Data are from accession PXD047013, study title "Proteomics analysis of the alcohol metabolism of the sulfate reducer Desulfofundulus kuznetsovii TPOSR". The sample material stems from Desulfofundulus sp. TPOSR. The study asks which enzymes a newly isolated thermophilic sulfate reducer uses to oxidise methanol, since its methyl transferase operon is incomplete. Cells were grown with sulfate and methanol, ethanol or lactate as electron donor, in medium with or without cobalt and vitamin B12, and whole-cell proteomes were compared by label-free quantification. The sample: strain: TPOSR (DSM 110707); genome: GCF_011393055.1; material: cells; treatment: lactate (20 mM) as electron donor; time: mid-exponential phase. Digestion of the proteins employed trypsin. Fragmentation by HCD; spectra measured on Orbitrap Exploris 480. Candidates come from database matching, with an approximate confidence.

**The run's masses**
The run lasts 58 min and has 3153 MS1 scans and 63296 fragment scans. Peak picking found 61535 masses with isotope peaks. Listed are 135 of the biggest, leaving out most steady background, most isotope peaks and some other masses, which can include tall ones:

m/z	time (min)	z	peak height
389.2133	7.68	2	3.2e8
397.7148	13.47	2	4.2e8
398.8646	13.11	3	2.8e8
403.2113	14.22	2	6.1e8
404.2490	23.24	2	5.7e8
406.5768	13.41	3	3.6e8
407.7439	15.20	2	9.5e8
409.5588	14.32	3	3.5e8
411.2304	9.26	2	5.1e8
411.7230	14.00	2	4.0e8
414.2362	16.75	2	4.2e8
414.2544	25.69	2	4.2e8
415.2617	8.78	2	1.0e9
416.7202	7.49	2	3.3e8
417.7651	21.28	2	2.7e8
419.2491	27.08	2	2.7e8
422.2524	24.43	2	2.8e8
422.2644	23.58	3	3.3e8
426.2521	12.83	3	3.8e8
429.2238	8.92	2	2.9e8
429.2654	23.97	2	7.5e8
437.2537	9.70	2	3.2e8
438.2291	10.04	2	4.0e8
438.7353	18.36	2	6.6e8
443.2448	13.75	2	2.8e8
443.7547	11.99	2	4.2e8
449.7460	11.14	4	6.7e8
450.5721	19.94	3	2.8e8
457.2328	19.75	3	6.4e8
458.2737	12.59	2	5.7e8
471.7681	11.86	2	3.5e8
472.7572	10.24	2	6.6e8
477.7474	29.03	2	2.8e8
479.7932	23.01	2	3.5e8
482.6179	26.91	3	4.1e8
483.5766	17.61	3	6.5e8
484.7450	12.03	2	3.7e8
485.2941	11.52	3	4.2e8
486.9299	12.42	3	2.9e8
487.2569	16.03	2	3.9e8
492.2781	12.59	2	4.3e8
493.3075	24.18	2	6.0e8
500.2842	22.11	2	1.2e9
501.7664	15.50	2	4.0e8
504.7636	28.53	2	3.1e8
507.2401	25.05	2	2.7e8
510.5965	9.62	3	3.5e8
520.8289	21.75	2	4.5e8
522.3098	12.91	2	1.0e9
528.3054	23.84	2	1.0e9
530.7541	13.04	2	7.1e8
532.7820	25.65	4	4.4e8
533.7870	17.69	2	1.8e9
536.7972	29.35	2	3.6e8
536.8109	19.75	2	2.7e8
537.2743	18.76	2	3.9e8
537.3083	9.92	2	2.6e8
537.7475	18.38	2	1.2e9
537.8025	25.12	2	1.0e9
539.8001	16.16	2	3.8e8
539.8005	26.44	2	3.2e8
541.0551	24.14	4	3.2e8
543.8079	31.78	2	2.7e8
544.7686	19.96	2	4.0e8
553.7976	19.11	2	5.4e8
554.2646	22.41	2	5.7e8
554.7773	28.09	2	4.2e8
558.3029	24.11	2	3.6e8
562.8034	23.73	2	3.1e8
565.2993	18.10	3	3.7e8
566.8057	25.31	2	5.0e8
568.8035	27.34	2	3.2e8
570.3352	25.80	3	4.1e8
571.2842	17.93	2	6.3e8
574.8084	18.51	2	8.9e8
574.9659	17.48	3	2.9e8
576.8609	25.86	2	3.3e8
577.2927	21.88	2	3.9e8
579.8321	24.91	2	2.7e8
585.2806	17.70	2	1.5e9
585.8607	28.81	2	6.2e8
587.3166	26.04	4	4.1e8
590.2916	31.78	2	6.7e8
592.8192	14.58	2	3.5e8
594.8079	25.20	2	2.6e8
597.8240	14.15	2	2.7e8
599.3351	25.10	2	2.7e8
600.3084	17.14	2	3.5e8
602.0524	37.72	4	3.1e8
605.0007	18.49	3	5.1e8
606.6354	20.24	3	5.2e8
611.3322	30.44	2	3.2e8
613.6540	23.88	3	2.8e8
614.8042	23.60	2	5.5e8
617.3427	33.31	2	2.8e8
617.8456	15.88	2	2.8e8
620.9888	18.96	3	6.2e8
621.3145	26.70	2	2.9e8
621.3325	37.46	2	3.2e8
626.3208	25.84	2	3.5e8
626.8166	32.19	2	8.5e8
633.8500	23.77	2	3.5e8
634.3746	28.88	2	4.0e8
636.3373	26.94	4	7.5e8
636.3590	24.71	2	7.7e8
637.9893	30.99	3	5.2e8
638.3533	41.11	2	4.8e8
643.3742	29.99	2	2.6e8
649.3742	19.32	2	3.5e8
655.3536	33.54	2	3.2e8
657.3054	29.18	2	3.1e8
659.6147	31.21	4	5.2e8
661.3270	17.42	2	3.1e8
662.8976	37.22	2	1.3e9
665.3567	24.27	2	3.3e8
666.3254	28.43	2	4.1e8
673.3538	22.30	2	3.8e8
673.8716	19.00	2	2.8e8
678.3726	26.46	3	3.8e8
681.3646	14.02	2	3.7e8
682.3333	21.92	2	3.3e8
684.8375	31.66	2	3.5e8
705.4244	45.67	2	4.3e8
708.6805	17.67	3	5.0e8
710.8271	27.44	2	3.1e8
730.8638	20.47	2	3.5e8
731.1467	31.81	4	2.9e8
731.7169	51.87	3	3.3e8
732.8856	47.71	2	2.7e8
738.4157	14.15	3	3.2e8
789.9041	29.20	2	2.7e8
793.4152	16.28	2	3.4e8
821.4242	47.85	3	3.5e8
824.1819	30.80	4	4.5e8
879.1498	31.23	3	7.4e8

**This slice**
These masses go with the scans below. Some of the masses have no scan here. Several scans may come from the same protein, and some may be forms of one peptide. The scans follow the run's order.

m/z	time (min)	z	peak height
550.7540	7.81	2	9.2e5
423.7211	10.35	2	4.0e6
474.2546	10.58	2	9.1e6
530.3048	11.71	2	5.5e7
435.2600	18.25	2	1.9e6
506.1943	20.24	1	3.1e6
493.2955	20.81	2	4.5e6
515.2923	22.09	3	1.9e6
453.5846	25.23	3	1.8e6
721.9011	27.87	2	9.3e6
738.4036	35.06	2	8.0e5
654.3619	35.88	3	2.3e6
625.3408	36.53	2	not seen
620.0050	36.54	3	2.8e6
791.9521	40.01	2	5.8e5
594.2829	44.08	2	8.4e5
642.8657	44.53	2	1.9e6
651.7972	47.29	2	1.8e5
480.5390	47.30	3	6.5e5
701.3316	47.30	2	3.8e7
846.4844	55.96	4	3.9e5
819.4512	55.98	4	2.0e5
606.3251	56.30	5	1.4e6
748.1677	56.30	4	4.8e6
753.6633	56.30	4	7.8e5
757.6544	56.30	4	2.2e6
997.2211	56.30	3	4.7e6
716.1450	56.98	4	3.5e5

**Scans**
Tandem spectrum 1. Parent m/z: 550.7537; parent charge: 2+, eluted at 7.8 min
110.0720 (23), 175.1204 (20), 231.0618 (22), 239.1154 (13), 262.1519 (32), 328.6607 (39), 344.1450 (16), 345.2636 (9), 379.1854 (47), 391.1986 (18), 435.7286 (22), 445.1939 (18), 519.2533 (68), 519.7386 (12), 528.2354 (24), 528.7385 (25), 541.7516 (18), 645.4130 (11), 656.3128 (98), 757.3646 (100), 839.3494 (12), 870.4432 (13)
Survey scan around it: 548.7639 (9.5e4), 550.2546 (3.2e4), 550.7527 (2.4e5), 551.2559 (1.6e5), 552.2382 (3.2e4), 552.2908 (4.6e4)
Fragment assignments: 175.1204: y1 +R | 262.1519: y2 +S | 391.1986: y3 +E | 519.2533: y4 +Q | 656.3128: y5 +H | 328.6607: y5^2 | 757.3646: y6 +T | 379.1854: y6^2 | 870.4432: y7 +I | 435.7286: y7^2 | 231.0618: b2 +DD | 344.1450: b3 +I | 445.1939: b4 +T | 839.3494: b7 +HQE | 541.7516: prec-H2O^2 | 239.1154: internal TH | 110.0720: immonium H
ID: DDITHQESR - 0.99

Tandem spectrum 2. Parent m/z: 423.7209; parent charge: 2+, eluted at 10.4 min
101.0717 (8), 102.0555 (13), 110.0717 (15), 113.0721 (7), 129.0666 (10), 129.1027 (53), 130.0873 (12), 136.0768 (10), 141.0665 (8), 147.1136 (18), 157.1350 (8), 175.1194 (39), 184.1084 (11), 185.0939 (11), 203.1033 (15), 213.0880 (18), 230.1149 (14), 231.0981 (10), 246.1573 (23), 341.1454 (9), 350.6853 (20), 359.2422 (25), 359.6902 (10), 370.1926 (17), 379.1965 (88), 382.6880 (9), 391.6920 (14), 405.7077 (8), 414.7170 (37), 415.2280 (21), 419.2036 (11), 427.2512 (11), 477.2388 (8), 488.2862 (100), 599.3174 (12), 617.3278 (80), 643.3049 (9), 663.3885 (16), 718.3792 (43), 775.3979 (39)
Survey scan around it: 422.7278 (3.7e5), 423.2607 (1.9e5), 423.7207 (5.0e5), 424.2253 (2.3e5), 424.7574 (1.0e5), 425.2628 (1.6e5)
Fragment assignments: 175.1194: y1 +R | 246.1573: y2 +A | 359.2422: y3 +L | 488.2862: y4 +E | 617.3278: y5 +E | 718.3792: y6 +T | 359.6902: y6^2 | 775.3979: y7 +G | 129.0666: b2 +AG | 230.1149: b3 +T | 599.3174: y5-H2O | 350.6853: y6-H2O^2 | 379.1965: y7-H2O^2 | 341.1454: b4-H2O | 101.0717: a2 | 414.7170: prec-H2O^2 | 203.1033: internal TE-CO | 213.0880: internal TE-H2O | 231.0981: internal TE | 102.0555: immonium E
ID: AGTEELAR - 0.99

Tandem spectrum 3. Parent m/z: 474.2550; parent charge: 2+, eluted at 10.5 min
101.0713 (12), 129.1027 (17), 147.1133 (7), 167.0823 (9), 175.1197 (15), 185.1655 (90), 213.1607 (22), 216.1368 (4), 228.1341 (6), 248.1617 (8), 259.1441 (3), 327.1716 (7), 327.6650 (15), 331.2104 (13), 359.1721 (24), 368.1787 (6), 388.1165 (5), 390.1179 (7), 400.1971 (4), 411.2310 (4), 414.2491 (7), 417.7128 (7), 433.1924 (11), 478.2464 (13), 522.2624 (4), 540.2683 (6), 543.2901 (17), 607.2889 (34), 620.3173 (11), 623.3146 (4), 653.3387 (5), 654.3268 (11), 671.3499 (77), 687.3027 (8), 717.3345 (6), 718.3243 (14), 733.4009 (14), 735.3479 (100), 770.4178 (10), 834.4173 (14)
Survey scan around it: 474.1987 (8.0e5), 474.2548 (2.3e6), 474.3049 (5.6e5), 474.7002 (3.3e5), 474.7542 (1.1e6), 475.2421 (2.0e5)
Fragment assignments: 175.1197: y1 +R | 331.2104: y3 +GV | 478.2464: y4 +M(ox) | 607.2889: y5 +E | 735.3479: y6 +Q | 368.1787: y6^2 | 834.4173: y7 +V | 417.7128: y7^2 | 213.1607: b2 +LV | 414.2491: y4-CH4SO | 543.2901: y5-CH4SO | 671.3499: y6-CH4SO | 717.3345: y6-H2O | 718.3243: y6-NH3 | 359.1721: y6-H2O^2 | 770.4178: y7-CH4SO | 185.1655: a2 | 228.1341: internal VQ | 101.0713: immonium Q
ID: LVQEM(ox)GVR - 0.99

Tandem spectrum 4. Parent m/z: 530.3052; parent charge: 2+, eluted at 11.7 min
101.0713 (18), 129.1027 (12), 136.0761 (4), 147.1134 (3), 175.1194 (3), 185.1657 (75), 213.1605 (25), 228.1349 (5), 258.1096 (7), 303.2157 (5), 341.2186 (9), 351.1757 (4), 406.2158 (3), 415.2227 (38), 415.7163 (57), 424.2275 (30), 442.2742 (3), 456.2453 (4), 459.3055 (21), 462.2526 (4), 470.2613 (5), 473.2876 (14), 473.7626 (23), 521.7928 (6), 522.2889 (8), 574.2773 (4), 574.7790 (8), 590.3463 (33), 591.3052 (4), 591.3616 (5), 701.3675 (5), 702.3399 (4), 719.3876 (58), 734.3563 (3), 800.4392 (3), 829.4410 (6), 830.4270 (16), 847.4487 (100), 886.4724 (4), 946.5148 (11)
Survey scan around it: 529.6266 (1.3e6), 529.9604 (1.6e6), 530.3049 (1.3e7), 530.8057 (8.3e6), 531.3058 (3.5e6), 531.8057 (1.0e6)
Relative to scan 3, the neutral mass is about 112.10 Da heavier. Recurring here: scan 3's b2. Shifted by that mass, divided by the ion's charge: scan 3's y4 to 590.3463 (y5 here), y5 to 719.3876 (y6 here), y6 to 847.4487 (y7 here), y6^2 to 424.2275 (y7^2 here), y7 to 946.5148 (y8 here).
Fragment assignments: 147.1134: y1 +K | 303.2157: y2 +R | 459.3055: y4 +GV | 590.3463: y5 +M | 719.3876: y6 +E | 847.4487: y7 +Q | 424.2275: y7^2 | 946.5148: y8 +V | 473.7626: y8^2 | 213.1605: b2 +LV | 341.2186: b3 +Q | 470.2613: b4 +E | 129.1027: y1-H2O | 442.2742: y4-NH3 | 829.4410: y7-H2O | 830.4270: y7-NH3 | 415.2227: y7-H2O^2 | 415.7163: y7-NH3^2 | 185.1657: a2 | 521.7928: prec-NH3^2 | 228.1349: internal VQ | 258.1096: internal QE | 101.0713: immonium Q
ID: LVQEMGVRK - 0.99

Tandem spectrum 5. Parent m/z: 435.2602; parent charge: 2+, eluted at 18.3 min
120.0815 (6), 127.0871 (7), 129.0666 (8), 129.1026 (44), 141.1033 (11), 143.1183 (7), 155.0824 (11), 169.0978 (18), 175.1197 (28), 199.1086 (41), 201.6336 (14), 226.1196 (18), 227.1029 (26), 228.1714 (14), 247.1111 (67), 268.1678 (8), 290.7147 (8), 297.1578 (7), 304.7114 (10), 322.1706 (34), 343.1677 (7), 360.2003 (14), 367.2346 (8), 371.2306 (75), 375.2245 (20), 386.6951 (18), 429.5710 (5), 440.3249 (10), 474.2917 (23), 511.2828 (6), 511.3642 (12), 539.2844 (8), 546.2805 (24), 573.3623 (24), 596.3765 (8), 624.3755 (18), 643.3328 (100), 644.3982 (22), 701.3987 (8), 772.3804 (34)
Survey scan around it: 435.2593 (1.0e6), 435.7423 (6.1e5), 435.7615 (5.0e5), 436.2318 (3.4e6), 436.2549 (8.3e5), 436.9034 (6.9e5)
Fragment assignments: 375.2245: y3 +KID | 474.2917: y4 +V | 573.3623: y5 +V | 644.3982: y6 +A | 371.2306: y7^2 +P | 129.0666: b2 +AG | 226.1196: b3 +P | 297.1578: b4 +A | 268.1678: internal PAV | 367.2346: internal PAVV | 440.3249: internal VVKI
ID: AGPAVVKID - 0.99

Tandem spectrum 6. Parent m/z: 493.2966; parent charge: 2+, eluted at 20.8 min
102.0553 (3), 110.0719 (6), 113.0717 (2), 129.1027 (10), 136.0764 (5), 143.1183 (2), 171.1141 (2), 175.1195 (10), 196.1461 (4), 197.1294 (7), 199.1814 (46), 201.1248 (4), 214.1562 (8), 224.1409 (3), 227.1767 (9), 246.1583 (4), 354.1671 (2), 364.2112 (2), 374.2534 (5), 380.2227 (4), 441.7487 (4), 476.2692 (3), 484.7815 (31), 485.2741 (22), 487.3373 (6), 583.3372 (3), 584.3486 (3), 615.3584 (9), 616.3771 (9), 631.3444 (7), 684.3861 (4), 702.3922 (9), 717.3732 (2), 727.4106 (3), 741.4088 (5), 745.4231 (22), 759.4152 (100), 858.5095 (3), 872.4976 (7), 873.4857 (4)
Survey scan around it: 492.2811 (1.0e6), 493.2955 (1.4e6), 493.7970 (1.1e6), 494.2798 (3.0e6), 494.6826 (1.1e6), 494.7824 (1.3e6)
Fragment assignments: 175.1195: y1 +R | 615.3584: y6 | 702.3922: y7 +S | 759.4152: y8 +G | 872.4976: y9 +I | 227.1767: b2 +LI | 485.2741: b6 | 584.3486: b7 +V | 684.3861: y7-H2O | 741.4088: y8-H2O | 199.1814: a2 | 484.7815: prec-NH3^2 | 143.1183: internal IG-CO | 171.1141: internal IG
ID: LIGSGGVNLR - 0.99

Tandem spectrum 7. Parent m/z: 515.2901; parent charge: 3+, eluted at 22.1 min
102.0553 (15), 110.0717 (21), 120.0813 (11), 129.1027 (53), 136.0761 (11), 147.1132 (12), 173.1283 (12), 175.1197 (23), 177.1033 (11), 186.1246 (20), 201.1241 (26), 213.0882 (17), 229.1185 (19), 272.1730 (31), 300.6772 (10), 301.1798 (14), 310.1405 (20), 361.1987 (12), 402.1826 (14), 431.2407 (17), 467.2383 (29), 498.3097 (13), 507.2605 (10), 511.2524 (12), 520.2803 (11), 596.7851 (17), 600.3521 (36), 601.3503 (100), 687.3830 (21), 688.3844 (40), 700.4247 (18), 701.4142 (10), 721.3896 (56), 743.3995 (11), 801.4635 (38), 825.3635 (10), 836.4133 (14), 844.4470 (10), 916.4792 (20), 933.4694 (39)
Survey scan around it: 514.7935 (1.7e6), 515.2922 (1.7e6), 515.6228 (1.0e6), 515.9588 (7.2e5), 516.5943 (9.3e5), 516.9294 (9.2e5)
Fragment assignments: 147.1132: y1 +K | 431.2407: y3 +HF | 601.3503: y5 +GI | 301.1798: y5^2 | 700.4247: y6 +V | 801.4635: y7 +T | 186.1246: b2 +GK | 743.3995: b7 | 844.4470: b8 +T | 129.1027: y1-H2O | 102.0553: immonium E | 110.0717: immonium H | 120.0813: immonium F
ID: GKVLSEETVGIHFK - 0.90

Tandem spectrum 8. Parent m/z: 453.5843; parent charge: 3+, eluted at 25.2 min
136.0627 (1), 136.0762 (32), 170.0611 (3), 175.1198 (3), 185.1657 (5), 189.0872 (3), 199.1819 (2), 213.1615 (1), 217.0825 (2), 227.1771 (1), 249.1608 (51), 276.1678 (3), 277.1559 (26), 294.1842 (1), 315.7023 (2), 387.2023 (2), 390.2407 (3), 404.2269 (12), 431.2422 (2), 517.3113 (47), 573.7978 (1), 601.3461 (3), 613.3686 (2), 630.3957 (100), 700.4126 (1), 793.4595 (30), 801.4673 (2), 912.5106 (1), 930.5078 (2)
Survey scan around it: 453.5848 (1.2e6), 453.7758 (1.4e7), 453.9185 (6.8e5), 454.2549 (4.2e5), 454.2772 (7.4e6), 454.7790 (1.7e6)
Relative to scan 7, this peptide measures about 185.12 Da lighter. Shared peaks include that scan's y3, y5, y6 and y7.
Fragment assignments: 294.1842: y2 +FK | 431.2422: y3 +H | 601.3461: y5 +GI | 700.4126: y6 +V | 801.4673: y7 +T | 930.5078: y8 +E | 573.7978: y10^2 +SE | 213.1615: b2 +VL | 277.1559: y2-NH3 | 912.5106: y8-H2O | 185.1657: a2
ID: VLSEETVGIHFK - 0.90
Probable second peptide in the scan: LYILQTR, 2+, precursor 453.78. Ions: 175.1198: y1 | 276.1678: y2 | 390.2407: b3 | 404.2269: y3 | 517.3113: y4 | 630.3957: y5 | 793.4595: y6

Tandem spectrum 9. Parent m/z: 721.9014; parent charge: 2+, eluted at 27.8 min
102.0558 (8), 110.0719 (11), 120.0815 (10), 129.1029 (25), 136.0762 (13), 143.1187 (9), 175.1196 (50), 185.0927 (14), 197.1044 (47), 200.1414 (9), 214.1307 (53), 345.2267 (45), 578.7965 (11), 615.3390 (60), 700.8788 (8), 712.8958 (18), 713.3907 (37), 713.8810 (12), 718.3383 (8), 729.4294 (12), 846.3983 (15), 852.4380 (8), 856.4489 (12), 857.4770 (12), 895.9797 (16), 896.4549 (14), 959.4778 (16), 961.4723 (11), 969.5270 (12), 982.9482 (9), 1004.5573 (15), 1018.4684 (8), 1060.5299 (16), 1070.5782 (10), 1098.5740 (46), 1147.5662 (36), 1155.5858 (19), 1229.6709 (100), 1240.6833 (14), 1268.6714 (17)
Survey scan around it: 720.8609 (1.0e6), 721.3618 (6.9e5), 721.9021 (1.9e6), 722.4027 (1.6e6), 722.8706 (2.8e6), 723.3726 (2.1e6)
Fragment assignments: 175.1196: y1 +R | 345.2267: y3 +GI | 729.4294: y7 | 1004.5573: y9 +FQ | 1229.6709: y12 +PGA | 615.3390: y12^2 | 214.1307: b2 +GR | 856.4489: b9 | 969.5270: b10 +L | 1098.5740: b11 +E | 1155.5858: b12 +G | 1268.6714: b13 +I | 197.1044: b2-NH3 | 1070.5782: a11 | 1240.6833: a13 | 712.8958: prec-H2O^2 | 713.3907: prec-NH3^2 | 102.0558: immonium E | 120.0815: immonium F
ID: GRPGAFQAALEGIR - 0.99
Probable second peptide in the scan: SPLSTLQDAEVER, 2+, precursor 722.87. Ions: 185.0927: b2 | 718.3383: y6 | 846.3983: y7 | 959.4778: y8 | 1060.5299: y9 | 1147.5662: y10

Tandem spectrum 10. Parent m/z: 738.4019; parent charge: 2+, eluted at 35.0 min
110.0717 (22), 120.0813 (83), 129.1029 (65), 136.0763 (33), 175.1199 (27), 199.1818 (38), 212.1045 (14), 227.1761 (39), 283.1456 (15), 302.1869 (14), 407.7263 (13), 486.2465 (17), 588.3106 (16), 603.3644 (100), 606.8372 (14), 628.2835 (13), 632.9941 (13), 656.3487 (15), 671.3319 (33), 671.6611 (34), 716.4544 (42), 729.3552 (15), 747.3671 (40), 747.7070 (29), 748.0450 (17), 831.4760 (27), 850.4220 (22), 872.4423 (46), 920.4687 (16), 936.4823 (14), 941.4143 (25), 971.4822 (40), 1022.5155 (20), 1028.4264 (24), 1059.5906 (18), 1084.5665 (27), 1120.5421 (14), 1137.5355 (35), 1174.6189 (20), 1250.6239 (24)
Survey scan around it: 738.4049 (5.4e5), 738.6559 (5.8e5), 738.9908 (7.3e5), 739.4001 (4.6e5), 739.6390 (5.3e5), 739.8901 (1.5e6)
Fragment assignments: 175.1199: y1 +R | 588.3106: y5 | 920.4687: y8 +ANF | 227.1761: b2 +LL | 199.1818: a2 | 120.0813: immonium F
ID: LLLDTANFGDQLR - 0.90

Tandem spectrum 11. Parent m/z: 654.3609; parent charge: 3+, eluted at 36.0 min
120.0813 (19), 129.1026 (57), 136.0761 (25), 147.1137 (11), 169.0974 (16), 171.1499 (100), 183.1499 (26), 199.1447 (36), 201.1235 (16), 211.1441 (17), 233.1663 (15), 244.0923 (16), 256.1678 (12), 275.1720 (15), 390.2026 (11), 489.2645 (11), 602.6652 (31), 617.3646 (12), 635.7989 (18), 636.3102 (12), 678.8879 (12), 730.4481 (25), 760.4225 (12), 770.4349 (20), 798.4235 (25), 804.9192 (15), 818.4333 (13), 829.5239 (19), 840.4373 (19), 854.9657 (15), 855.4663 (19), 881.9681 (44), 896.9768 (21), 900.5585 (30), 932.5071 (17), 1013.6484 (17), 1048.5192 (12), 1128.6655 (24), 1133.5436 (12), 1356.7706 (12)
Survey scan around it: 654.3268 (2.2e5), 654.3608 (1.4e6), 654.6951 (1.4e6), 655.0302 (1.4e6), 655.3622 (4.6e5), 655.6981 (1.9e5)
Fragment assignments: 147.1137: y1 +K | 275.1720: y3 +AG | 390.2026: y4 +D | 489.2645: y5 +V | 617.3646: y6 +K | 730.4481: y7 +L | 829.5239: y8 +V | 900.5585: y9 +A | 1013.6484: y10 +L | 1128.6655: y11 +D | 1356.7706: y13 +DL | 678.8879: y13^2 | 760.4225: y14^2 +Y | 881.9681: y17^2 +GAD | 199.1447: b2 +VV | 256.1678: b3 +G | 129.1026: y1-H2O | 171.1499: a2 | 244.0923: internal GAD | 136.0761: immonium Y
ID: VVGADYDLDLAVLKVDAGK - 0.99

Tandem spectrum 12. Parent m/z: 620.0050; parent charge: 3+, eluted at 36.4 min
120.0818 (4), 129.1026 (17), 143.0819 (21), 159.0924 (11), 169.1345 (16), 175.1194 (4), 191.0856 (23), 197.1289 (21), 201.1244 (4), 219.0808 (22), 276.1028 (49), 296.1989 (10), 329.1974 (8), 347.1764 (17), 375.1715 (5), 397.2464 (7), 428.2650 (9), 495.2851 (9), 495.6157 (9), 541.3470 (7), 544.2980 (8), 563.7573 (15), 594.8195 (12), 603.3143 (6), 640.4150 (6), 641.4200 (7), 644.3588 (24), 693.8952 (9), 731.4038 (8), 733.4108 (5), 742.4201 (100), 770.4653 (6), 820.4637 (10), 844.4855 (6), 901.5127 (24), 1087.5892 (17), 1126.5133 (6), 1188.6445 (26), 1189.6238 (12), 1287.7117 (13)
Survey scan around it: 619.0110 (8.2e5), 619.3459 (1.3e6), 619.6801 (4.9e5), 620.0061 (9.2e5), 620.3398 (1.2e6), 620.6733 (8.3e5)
Fragment assignments: 175.1194: y1 +R | 603.3143: y5 | 731.4038: y6 +K | 844.4855: y7 +L | 901.5127: y8 +G | 1087.5892: y9 +W | 544.2980: y9^2 | 1188.6445: y10 +T | 594.8195: y10^2 | 1287.7117: y11 +V | 644.3588: y11^2 | 693.8952: y12^2 +V | 742.4201: y13^2 +P | 820.4637: y15^2 +GV | 219.0808: b2 +SM | 276.1028: b3 +G | 375.1715: b4 +V | 733.4108: y13-H2O^2 | 191.0856: a2 | 347.1764: a4 | 169.1345: internal VP-CO | 197.1289: internal VP | 201.1244: internal VT | 296.1989: internal VPV | 397.2464: internal PVVT | 159.0924: immonium W
ID: SMGVPVVTWGLKEELGR - 0.99

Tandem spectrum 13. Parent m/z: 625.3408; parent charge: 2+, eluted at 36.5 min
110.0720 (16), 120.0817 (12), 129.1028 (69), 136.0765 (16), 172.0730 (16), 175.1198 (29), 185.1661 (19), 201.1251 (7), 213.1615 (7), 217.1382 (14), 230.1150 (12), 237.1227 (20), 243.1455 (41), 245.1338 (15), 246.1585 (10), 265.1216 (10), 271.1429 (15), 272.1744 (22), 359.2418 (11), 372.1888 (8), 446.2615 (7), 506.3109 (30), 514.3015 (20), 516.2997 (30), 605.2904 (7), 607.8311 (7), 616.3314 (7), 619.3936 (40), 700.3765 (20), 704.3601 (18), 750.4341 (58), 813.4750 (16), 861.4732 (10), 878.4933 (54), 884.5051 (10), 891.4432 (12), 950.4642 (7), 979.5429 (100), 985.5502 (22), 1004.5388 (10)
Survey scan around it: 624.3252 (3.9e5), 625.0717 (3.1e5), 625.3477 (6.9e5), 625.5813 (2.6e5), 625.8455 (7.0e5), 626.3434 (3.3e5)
Fragment assignments: 175.1198: y1 +R | 246.1585: y2 +A | 359.2418: y3 +L | 506.3109: y4 +F | 619.3936: y5 +L | 750.4341: y6 +M | 878.4933: y7 +Q | 979.5429: y8 +T | 172.0730: b3 +GGG | 271.1429: b4 +V | 372.1888: b5 +T | 891.4432: b9 | 1004.5388: b10 +L | 861.4732: y7-NH3 | 243.1455: a4 | 616.3314: prec-H2O^2 | 201.1251: internal VT | 217.1382: internal ML-CO | 230.1150: internal TQ | 245.1338: internal ML | 120.0817: immonium F
ID: GGGVTQMLFLAR - 0.99

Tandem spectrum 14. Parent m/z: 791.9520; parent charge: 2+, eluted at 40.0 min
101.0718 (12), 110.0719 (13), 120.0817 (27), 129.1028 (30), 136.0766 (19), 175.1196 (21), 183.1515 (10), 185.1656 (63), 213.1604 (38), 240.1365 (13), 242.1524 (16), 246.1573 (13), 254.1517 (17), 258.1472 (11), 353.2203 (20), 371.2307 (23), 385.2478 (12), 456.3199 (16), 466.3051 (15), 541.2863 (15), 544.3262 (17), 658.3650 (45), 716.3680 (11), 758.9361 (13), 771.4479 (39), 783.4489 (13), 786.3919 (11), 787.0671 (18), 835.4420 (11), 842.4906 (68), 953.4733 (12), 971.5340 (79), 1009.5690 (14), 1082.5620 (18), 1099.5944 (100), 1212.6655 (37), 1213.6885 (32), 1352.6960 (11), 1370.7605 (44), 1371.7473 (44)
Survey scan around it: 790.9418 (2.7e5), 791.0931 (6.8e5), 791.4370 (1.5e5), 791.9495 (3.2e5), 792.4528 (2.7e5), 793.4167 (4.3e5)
Fragment assignments: 175.1196: y1 +R | 246.1573: y2 +A | 544.3262: y5 +NLA | 658.3650: y6 +N | 771.4479: y7 +I | 842.4906: y8 +A | 971.5340: y9 +E | 1099.5944: y10 +Q | 1212.6655: y11 +L | 1370.7605: y13 +GT | 213.1604: b2 +LV | 371.2307: b4 +GT | 1082.5620: y10-NH3 | 541.2863: y10-H2O^2 | 353.2203: b4-H2O | 466.3051: b5-H2O | 185.1656: a2 | 783.4489: prec-NH3^2 | 240.1365: internal VGT-H2O | 242.1524: internal LQ | 258.1472: internal VGT | 101.0718: immonium Q
ID: LVGTLQEAINNLAAR - 0.99

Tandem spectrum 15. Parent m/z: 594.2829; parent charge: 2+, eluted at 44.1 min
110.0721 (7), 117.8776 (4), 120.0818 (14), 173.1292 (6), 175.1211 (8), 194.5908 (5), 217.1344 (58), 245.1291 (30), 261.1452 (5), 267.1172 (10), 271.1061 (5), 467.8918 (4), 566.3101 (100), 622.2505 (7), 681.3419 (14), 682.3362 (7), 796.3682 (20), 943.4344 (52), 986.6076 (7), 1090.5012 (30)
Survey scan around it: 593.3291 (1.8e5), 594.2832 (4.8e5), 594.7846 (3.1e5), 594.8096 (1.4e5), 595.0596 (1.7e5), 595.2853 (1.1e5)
Fragment assignments: 175.1211: y1 +R | 566.3101: y4 +PFF | 681.3419: y5 +D | 796.3682: y6 +D | 943.4344: y7 +F | 1090.5012: y8 +F | 245.1291: b2 +PF | 622.2505: b5 +FDD | 217.1344: a2 | 120.0818: immonium F
ID: PFFDDPFFR - 0.99

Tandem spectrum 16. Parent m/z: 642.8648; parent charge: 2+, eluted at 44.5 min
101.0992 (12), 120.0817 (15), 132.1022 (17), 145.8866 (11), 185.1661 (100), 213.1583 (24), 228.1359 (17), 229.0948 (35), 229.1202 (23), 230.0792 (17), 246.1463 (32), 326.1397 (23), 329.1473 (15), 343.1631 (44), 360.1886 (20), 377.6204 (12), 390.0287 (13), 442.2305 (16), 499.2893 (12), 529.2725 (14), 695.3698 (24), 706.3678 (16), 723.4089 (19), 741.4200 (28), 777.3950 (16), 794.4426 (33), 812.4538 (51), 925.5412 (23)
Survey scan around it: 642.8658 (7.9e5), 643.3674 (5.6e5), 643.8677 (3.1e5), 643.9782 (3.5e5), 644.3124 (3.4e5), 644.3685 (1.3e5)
Relative to scan 14, this peptide measures about 298.17 Da lighter. Recurring here: scan 14's b2. Shifted by that mass: scan 14's y5 to 246.1463 (y2 here), y6 to 360.1886 (y3 here).
Fragment assignments: 132.1022: y1 +L | 246.1463: y2 +N | 360.1886: y3 +N | 213.1583: b2 +LV | 741.4200: b7 | 812.4538: b8 +A | 925.5412: b9 +I | 228.1359: y2-H2O | 229.1202: y2-NH3 | 343.1631: y3-NH3 | 723.4089: b7-H2O | 794.4426: b8-H2O | 185.1661: a2 | 229.0948: internal NN | 329.1473: internal QEA | 442.2305: internal LQEA
ID: LVGTLQEAINNL - 0.98

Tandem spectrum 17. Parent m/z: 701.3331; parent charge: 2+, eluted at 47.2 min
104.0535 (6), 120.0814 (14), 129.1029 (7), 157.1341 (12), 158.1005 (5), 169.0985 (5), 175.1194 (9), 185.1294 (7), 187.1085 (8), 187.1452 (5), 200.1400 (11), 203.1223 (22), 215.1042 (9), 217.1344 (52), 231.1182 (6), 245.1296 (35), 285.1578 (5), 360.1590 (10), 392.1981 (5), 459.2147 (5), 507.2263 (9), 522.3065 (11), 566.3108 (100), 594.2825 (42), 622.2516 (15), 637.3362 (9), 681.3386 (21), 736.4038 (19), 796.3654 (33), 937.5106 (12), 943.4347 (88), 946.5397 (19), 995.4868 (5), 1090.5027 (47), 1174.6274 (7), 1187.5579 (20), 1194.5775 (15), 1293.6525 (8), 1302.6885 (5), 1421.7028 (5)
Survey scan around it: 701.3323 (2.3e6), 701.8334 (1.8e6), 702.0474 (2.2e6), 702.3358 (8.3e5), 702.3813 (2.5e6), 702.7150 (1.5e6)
Against scan 15, this peptide measures about 214.10 Da heavier. The peaks in common include scan 15's y1, y4, y5, y6, y7 and y8.
Fragment assignments: 175.1194: y1 +R | 566.3108: y4 +PFF | 681.3386: y5 +D | 796.3654: y6 +D | 943.4347: y7 +F | 1090.5027: y8 +F | 1187.5579: y9 +P | 594.2825: y9^2 | 215.1042: b2 +VD | 187.1085: a2 | 217.1344: internal PF-CO | 245.1296: internal PF | 360.1590: internal DPF | 392.1981: internal PFF | 507.2263: internal DPFF | 622.2516: internal PFFDD | 120.0814: immonium F
ID: VDPFFDDPFFR - 0.99

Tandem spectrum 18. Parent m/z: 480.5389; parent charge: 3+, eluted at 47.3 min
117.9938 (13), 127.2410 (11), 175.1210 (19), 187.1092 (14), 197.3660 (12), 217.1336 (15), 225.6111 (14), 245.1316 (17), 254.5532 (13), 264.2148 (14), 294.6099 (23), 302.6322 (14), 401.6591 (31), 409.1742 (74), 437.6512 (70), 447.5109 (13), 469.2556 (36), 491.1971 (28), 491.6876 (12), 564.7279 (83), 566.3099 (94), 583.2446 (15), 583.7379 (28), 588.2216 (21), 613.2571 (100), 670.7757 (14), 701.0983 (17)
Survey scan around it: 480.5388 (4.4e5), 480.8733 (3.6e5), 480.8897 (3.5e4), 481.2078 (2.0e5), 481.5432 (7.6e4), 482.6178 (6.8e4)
Relative to scan 17, the neutral mass is about 37.94 Da heavier. Recurring here: scan 17's y1 and y4. Shifted by that mass, divided by the ion's charge: scan 17's y9^2 to 613.2571.
Fragment assignments: 175.1210: y1 +R | 469.2556: y3 +FF | 566.3099: y4 +P | 491.1971: y7^2 +FD(ca)D | 564.7279: y8^2 +F | 613.2571: y9^2 +P | 409.1742: y9^3 | 670.7757: y10^2 +D | 187.1092: a2 | 217.1336: internal PF-CO | 245.1316: internal PF
ID: VDPFFDDPFFR, carrying a calcium ion in place of two protons (+37.947 Da) at an undetermined site - 0.90

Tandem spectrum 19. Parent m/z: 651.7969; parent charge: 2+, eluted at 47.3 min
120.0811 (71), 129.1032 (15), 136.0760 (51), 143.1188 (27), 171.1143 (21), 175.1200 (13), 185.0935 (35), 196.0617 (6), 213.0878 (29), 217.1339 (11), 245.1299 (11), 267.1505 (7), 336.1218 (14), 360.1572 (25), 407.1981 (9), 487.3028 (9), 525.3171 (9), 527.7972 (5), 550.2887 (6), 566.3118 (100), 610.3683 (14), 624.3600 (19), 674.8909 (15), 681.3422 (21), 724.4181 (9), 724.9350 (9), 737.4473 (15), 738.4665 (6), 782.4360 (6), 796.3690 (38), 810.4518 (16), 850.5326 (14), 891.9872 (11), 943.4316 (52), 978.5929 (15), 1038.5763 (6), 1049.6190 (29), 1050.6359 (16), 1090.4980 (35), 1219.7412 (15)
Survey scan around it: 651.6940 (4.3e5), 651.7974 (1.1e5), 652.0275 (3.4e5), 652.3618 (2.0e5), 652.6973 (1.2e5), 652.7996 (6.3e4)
Relative to scan 17, this peptide measures about 99.07 Da lighter. The two peak together, so the shorter may have broken off the longer in the ion source. The peaks in common include scan 17's y1, y4, y5, y6, y7 and y8.
Fragment assignments: 175.1200: y1 +R | 566.3118: y4 +PFF | 681.3422: y5 +D | 796.3690: y6 +D | 943.4316: y7 +F | 1090.4980: y8 +F | 213.0878: b2 +DP | 360.1572: b3 +F | 185.0935: a2 | 217.1339: internal PF-CO | 245.1299: internal PF | 120.0811: immonium F
ID: DPFFDDPFFR - 0.99

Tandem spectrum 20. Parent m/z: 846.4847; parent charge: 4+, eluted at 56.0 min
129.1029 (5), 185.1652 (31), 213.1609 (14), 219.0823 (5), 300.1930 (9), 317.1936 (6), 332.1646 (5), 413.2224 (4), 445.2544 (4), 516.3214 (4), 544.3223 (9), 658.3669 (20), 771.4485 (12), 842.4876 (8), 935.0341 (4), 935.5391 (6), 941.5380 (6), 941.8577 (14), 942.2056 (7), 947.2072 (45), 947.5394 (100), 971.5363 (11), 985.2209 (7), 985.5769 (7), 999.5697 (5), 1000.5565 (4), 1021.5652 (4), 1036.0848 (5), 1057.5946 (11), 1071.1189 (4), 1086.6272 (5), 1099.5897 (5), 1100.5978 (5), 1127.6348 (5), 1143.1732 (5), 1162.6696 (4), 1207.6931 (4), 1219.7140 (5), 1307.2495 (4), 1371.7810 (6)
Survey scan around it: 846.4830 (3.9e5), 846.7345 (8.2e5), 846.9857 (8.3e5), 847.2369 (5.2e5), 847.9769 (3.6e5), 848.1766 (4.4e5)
Against scan 14, the neutral mass is about 1800.02 Da heavier. Shared peaks include that scan's b2, y6, y7, y8, y9 and y10.
Fragment assignments: 317.1936: y3 +AAR | 658.3669: y6 +NNL | 771.4485: y7 +I | 842.4876: y8 +A | 971.5363: y9 +E | 1099.5897: y10 +Q | 1162.6696: y22^2 | 1371.7810: y26^2 | 1057.5946: y30^3 | 213.1609: b2 +LV | 300.1930: b3 +S | 544.3223: b5 +ML | 947.2072: b27^3 | 985.2209: b28^3 +N | 413.2224: b4-H2O | 185.1652: a2 | 516.3214: a5 | 219.0823: internal SM | 332.1646: internal SML | 947.5394: b27^3 isotope | 1100.5978: y10 isotope
ID: LVSMLPPAHLALVSTNRLVGTLQEAINNLAAR - 0.90

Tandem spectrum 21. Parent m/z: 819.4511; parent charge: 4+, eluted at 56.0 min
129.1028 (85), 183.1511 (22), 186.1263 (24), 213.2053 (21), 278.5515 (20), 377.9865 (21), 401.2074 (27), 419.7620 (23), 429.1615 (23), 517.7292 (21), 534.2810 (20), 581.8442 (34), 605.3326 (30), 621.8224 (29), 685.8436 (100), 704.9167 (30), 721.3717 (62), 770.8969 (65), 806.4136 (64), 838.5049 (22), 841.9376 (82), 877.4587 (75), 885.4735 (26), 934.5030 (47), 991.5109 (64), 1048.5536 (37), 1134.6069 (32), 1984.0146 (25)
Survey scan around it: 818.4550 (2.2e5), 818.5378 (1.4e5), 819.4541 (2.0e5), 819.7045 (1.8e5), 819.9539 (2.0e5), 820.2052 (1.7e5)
Fragment assignments: 621.8224: y12^2 | 685.8436: y14^2 +GA | 721.3717: y15^2 +A | 770.8969: y16^2 +V | 806.4136: y17^2 +A | 841.9376: y18^2 +A | 877.4587: y19^2 +A | 991.5109: y21^2 +DL | 704.9167: b14^2 | 581.8442: b12-H2O^2 | 401.2074: internal LAES
ID: KVALAESPLVTALDLAAAVAGAGAEVTGGNPRER - 0.90

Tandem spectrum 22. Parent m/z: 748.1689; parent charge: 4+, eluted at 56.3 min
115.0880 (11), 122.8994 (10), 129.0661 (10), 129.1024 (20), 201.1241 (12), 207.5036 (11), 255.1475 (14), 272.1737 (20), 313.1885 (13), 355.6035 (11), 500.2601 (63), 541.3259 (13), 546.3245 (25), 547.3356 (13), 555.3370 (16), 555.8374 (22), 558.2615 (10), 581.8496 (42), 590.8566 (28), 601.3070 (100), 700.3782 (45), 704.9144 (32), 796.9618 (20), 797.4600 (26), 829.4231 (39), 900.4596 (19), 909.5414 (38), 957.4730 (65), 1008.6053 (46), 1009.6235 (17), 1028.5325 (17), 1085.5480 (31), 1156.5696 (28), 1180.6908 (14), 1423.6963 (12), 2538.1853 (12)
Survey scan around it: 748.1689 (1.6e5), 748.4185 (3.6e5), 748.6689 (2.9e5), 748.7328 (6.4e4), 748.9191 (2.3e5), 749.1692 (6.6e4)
Fragment assignments: 272.1737: y2 +PR | 500.2601: y5 +GGN | 601.3070: y6 +T | 700.3782: y7 +V | 829.4231: y8 +E | 900.4596: y9 +A | 957.4730: y10 +G | 1028.5325: y11 +A | 1085.5480: y12 +G | 1156.5696: y13 +A | 909.5414: b9 | 1008.6053: b10 +V | 555.3370: b11^2 +T | 1180.6908: b12 +A | 590.8566: b12^2 | 704.9144: b14^2 +LD | 796.9618: b16^2 +LA | 255.1475: y2-NH3 | 546.3245: b11-H2O^2 | 581.8496: b12-H2O^2 | 129.0661: internal AG | 201.1241: internal VT | 313.1885: internal AAAV | 797.4600: b16^2 isotope
ID: KVALAESPLVTALDLAAAVAGAGAEVTGGNPR - 0.99

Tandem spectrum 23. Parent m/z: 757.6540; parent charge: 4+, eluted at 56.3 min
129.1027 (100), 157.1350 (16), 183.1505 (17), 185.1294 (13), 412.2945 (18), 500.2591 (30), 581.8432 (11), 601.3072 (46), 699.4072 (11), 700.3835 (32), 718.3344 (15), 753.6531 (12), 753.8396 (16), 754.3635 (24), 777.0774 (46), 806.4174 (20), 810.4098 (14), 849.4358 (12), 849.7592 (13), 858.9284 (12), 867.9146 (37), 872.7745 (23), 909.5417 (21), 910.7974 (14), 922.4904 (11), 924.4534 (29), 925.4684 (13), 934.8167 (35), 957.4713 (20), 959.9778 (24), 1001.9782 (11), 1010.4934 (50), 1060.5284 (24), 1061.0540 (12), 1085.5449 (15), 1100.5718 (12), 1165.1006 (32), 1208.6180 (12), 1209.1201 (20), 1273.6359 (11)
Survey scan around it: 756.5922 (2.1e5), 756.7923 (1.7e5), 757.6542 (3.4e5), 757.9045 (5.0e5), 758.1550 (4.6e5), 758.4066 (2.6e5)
Fragment assignments: none
ID: none found

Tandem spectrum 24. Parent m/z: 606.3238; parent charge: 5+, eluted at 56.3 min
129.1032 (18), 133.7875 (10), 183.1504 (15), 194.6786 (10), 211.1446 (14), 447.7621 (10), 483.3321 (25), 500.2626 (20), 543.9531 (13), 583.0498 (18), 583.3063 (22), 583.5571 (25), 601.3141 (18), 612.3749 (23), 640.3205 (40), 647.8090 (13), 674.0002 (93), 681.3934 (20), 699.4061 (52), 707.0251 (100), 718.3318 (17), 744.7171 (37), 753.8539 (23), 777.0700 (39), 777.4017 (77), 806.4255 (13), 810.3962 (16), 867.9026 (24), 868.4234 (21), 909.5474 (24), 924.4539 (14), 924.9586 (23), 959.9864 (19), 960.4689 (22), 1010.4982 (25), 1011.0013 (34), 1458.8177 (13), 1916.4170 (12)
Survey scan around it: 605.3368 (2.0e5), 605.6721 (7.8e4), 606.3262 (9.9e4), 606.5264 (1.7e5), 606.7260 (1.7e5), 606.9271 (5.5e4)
Fragment assignments: 500.2626: y5 | 601.3141: y6 +T | 718.3318: y16^2 | 753.8539: y17^2 +A | 810.3962: y18^2 +L | 867.9026: y19^2 +D | 924.4539: y20^2 +L | 959.9864: y21^2 +A | 1010.4982: y22^2 +T | 483.3321: b5 | 612.3749: b6 +E | 699.4061: b7 +S | 909.5474: b9 +PL | 583.3063: y6-H2O | 211.1446: b2-NH3 | 681.3934: b7-H2O | 924.9586: y20^2 isotope | 1011.0013: y22^2 isotope
ID: KVALAESPLVTALDLAAAVAGAGAEVTGGNPR, carrying a calcium ion in place of two protons (+37.947 Da) at an undetermined site - 0.40

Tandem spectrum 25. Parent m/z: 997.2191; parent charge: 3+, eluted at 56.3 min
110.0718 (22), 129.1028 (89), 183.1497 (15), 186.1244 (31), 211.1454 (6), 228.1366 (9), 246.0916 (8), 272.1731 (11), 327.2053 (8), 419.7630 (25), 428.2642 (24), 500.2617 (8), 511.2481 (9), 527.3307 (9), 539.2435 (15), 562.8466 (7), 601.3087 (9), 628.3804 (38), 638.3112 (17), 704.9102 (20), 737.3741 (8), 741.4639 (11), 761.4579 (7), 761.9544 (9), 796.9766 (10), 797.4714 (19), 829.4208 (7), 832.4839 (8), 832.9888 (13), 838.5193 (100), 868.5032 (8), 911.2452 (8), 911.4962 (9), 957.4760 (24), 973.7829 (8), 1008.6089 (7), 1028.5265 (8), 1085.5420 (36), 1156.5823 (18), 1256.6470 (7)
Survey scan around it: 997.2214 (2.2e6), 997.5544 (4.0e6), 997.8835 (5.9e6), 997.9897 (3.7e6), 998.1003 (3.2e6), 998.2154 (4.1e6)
The same neutral mass as scan 22, at another charge and at about the same time. Shared peaks include that scan's y2, y5, y6, y8, y10, y11, y12 and y13.
Fragment assignments: 272.1731: y2 +PR | 500.2617: y5 +GGN | 601.3087: y6 +T | 829.4208: y8 +EV | 957.4760: y10 +GA | 1028.5265: y11 +A | 1085.5420: y12 +G | 1156.5823: y13 +A | 1008.6089: b10 | 704.9102: b14^2 | 761.4579: b15^2 +L | 796.9766: b16^2 +A | 832.4839: b17^2 +A | 211.1454: b2-NH3 | 228.1366: internal VAG | 327.2053: internal LAAA | 761.9544: b15^2 isotope | 797.4714: b16^2 isotope | 832.9888: b17^2 isotope
ID: KVALAESPLVTALDLAAAVAGAGAEVTGGNPR - 0.90

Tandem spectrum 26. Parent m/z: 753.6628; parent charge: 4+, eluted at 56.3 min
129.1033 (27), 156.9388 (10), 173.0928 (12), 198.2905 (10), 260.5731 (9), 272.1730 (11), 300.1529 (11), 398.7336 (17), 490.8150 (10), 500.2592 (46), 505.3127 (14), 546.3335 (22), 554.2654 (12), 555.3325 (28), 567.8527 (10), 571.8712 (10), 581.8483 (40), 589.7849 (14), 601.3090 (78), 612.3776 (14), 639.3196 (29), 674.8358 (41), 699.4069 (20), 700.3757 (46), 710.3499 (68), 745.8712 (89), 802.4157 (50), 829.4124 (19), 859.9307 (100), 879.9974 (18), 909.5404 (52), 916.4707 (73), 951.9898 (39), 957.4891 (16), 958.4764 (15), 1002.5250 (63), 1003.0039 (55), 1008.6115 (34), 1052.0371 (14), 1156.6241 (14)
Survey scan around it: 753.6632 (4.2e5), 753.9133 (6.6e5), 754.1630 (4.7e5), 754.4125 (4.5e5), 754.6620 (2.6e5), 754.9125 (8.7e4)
Fragment assignments: none
ID: no confident match

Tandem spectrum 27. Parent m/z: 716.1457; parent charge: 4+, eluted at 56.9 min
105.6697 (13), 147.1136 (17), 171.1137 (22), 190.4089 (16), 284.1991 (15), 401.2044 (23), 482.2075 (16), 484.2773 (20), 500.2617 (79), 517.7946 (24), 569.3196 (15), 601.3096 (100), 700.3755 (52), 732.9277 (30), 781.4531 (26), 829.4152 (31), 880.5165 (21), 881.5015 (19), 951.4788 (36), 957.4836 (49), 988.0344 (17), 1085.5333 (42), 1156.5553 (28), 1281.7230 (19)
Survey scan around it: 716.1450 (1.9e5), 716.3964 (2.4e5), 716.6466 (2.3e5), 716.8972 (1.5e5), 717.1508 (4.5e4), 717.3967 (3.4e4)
Relative to scan 25, this peptide measures about 128.08 Da lighter. Shared peaks include scan 25's y5, y6, y8, y10 and y12. Moved by the same mass: that scan's b10 to 880.5165 (b9 here).
Fragment assignments: 500.2617: y5 | 601.3096: y6 +T | 700.3755: y7 +V | 829.4152: y8 +E | 957.4836: y10 +GA | 1085.5333: y12 +GA | 1156.5553: y13 +A | 171.1137: b2 +VA | 284.1991: b3 +L | 484.2773: b5 +AE | 781.4531: b8 +SPL | 880.5165: b9 +V | 401.2044: internal LAES
ID: VALAESPLVTALDLAAAVAGAGAEVTGGNPR - 0.90

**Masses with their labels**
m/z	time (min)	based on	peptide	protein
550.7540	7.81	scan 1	DDITHQESR	Mycofactocin maturase MftC (A0A1M6L758)
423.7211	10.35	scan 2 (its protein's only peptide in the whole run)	AGTEELAR	Class II aldolase/adducin family protein (A0A6N7IP45) (rests on one peptide)
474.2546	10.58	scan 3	LVQEM(ox)GVR	L-lactate dehydrogenase complex protein LldG (A0A1M6B7G7)
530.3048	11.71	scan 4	LVQEMGVRK	L-lactate dehydrogenase complex protein LldG (A0A1M6B7G7)
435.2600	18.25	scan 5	AGPAVVKID	Do/DeqQ family serine protease (A0A1M6MHR5)
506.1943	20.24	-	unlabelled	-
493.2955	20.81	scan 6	LIGSGGVNLR	Ribonuclease G (A0A1M6FIM5)
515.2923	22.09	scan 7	GKVLSEETVGIHFK	Ribonuclease G (A0A1M6FIM5)
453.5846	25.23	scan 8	VLSEETVGIHFK	Ribonuclease G (A0A1M6FIM5)
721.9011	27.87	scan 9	GRPGAFQAALEGIR	Mycofactocin maturase MftC (A0A1M6L758)
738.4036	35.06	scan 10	LLLDTANFGDQLR	Mycofactocin maturase MftC (A0A1M6L758)
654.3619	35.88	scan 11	VVGADYDLDLAVLKVDAGK	Do/DeqQ family serine protease (A0A1M6MHR5)
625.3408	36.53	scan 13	GGGVTQMLFLAR	Ribosomal protein L7Ae (A0A1M6B4R3)
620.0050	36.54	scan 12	SMGVPVVTWGLKEELGR	Ribosomal protein L7Ae (A0A1M6B4R3)
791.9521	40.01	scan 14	LVGTLQEAINNLAAR	L-lactate dehydrogenase complex protein LldG (A0A1M6B7G7)
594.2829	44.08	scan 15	PFFDDPFFR	Do/DeqQ family serine protease (A0A1M6MHR5)
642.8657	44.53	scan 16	LVGTLQEAINNL	L-lactate dehydrogenase complex protein LldG (A0A1M6B7G7)
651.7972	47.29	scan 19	DPFFDDPFFR	Do/DeqQ family serine protease (A0A1M6MHR5)
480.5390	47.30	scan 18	VDPFFDDPFFR + a calcium ion in place of two protons (+37.947 Da) (site open)	Do/DeqQ family serine protease (A0A1M6MHR5)
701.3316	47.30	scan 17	VDPFFDDPFFR	Do/DeqQ family serine protease (A0A1M6MHR5)
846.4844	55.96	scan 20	LVSMLPPAHLALVSTNRLVGTLQEAINNLAAR	L-lactate dehydrogenase complex protein LldG (A0A1M6B7G7)
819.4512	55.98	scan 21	KVALAESPLVTALDLAAAVAGAGAEVTGGNPRER	L-lactate dehydrogenase complex protein LldG (A0A1M6B7G7)
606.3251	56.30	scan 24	KVALAESPLVTALDLAAAVAGAGAEVTGGNPR with a calcium ion in place of two protons (+37.947 Da) (unlocalised) (only a guess)	L-lactate dehydrogenase complex protein LldG (A0A1M6B7G7), if the peptide is right
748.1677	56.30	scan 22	KVALAESPLVTALDLAAAVAGAGAEVTGGNPR	L-lactate dehydrogenase complex protein LldG (A0A1M6B7G7)
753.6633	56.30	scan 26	unlabelled	-
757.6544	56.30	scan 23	unlabelled	-
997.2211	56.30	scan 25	KVALAESPLVTALDLAAAVAGAGAEVTGGNPR	L-lactate dehydrogenase complex protein LldG (A0A1M6B7G7)
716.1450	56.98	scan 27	VALAESPLVTALDLAAAVAGAGAEVTGGNPR	L-lactate dehydrogenase complex protein LldG (A0A1M6B7G7)

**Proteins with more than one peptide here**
- Scans 1, 9 and 10: 3 peptides of Mycofactocin maturase MftC (SAMN02745219_03069, A0A1M6L758, Desulfofundulus thermosubterraneus). These scans cover residues 7-19, 155-168 and 223-231 of its 391 residues.
- Scans 3, 4, 14, 16, 20, 21, 22, 25 and 27: 8 peptides of L-lactate dehydrogenase complex protein LldG (SAMN02745219_00335, A0A1M6B7G7, Desulfofundulus thermosubterraneus). These scans cover residues 49-90 and 122-153 of its 199 residues. Scan 24 may belong here too.
- Scans 5, 11, 15, 17, 18 and 19: 5 peptides of Do/DeqQ family serine protease (SAMN02745219_03434, A0A1M6MHR5, Desulfofundulus thermosubterraneus). These scans cover residues 64-72, 82-92 and 151-169 of its 383 residues.
- Scans 6, 7 and 8: 3 peptides of Ribonuclease G (SAMN02745219_01481, A0A1M6FIM5, Desulfofundulus thermosubterraneus). These scans cover residues 409-422 and 449-458 of its 560 residues.
- Scans 12 and 13: 2 peptides of Ribosomal protein L7Ae (SAMN02745219_00306, A0A1M6B4R3, Desulfofundulus thermosubterraneus). These scans cover residues 3-14 and 58-74 of its 105 residues.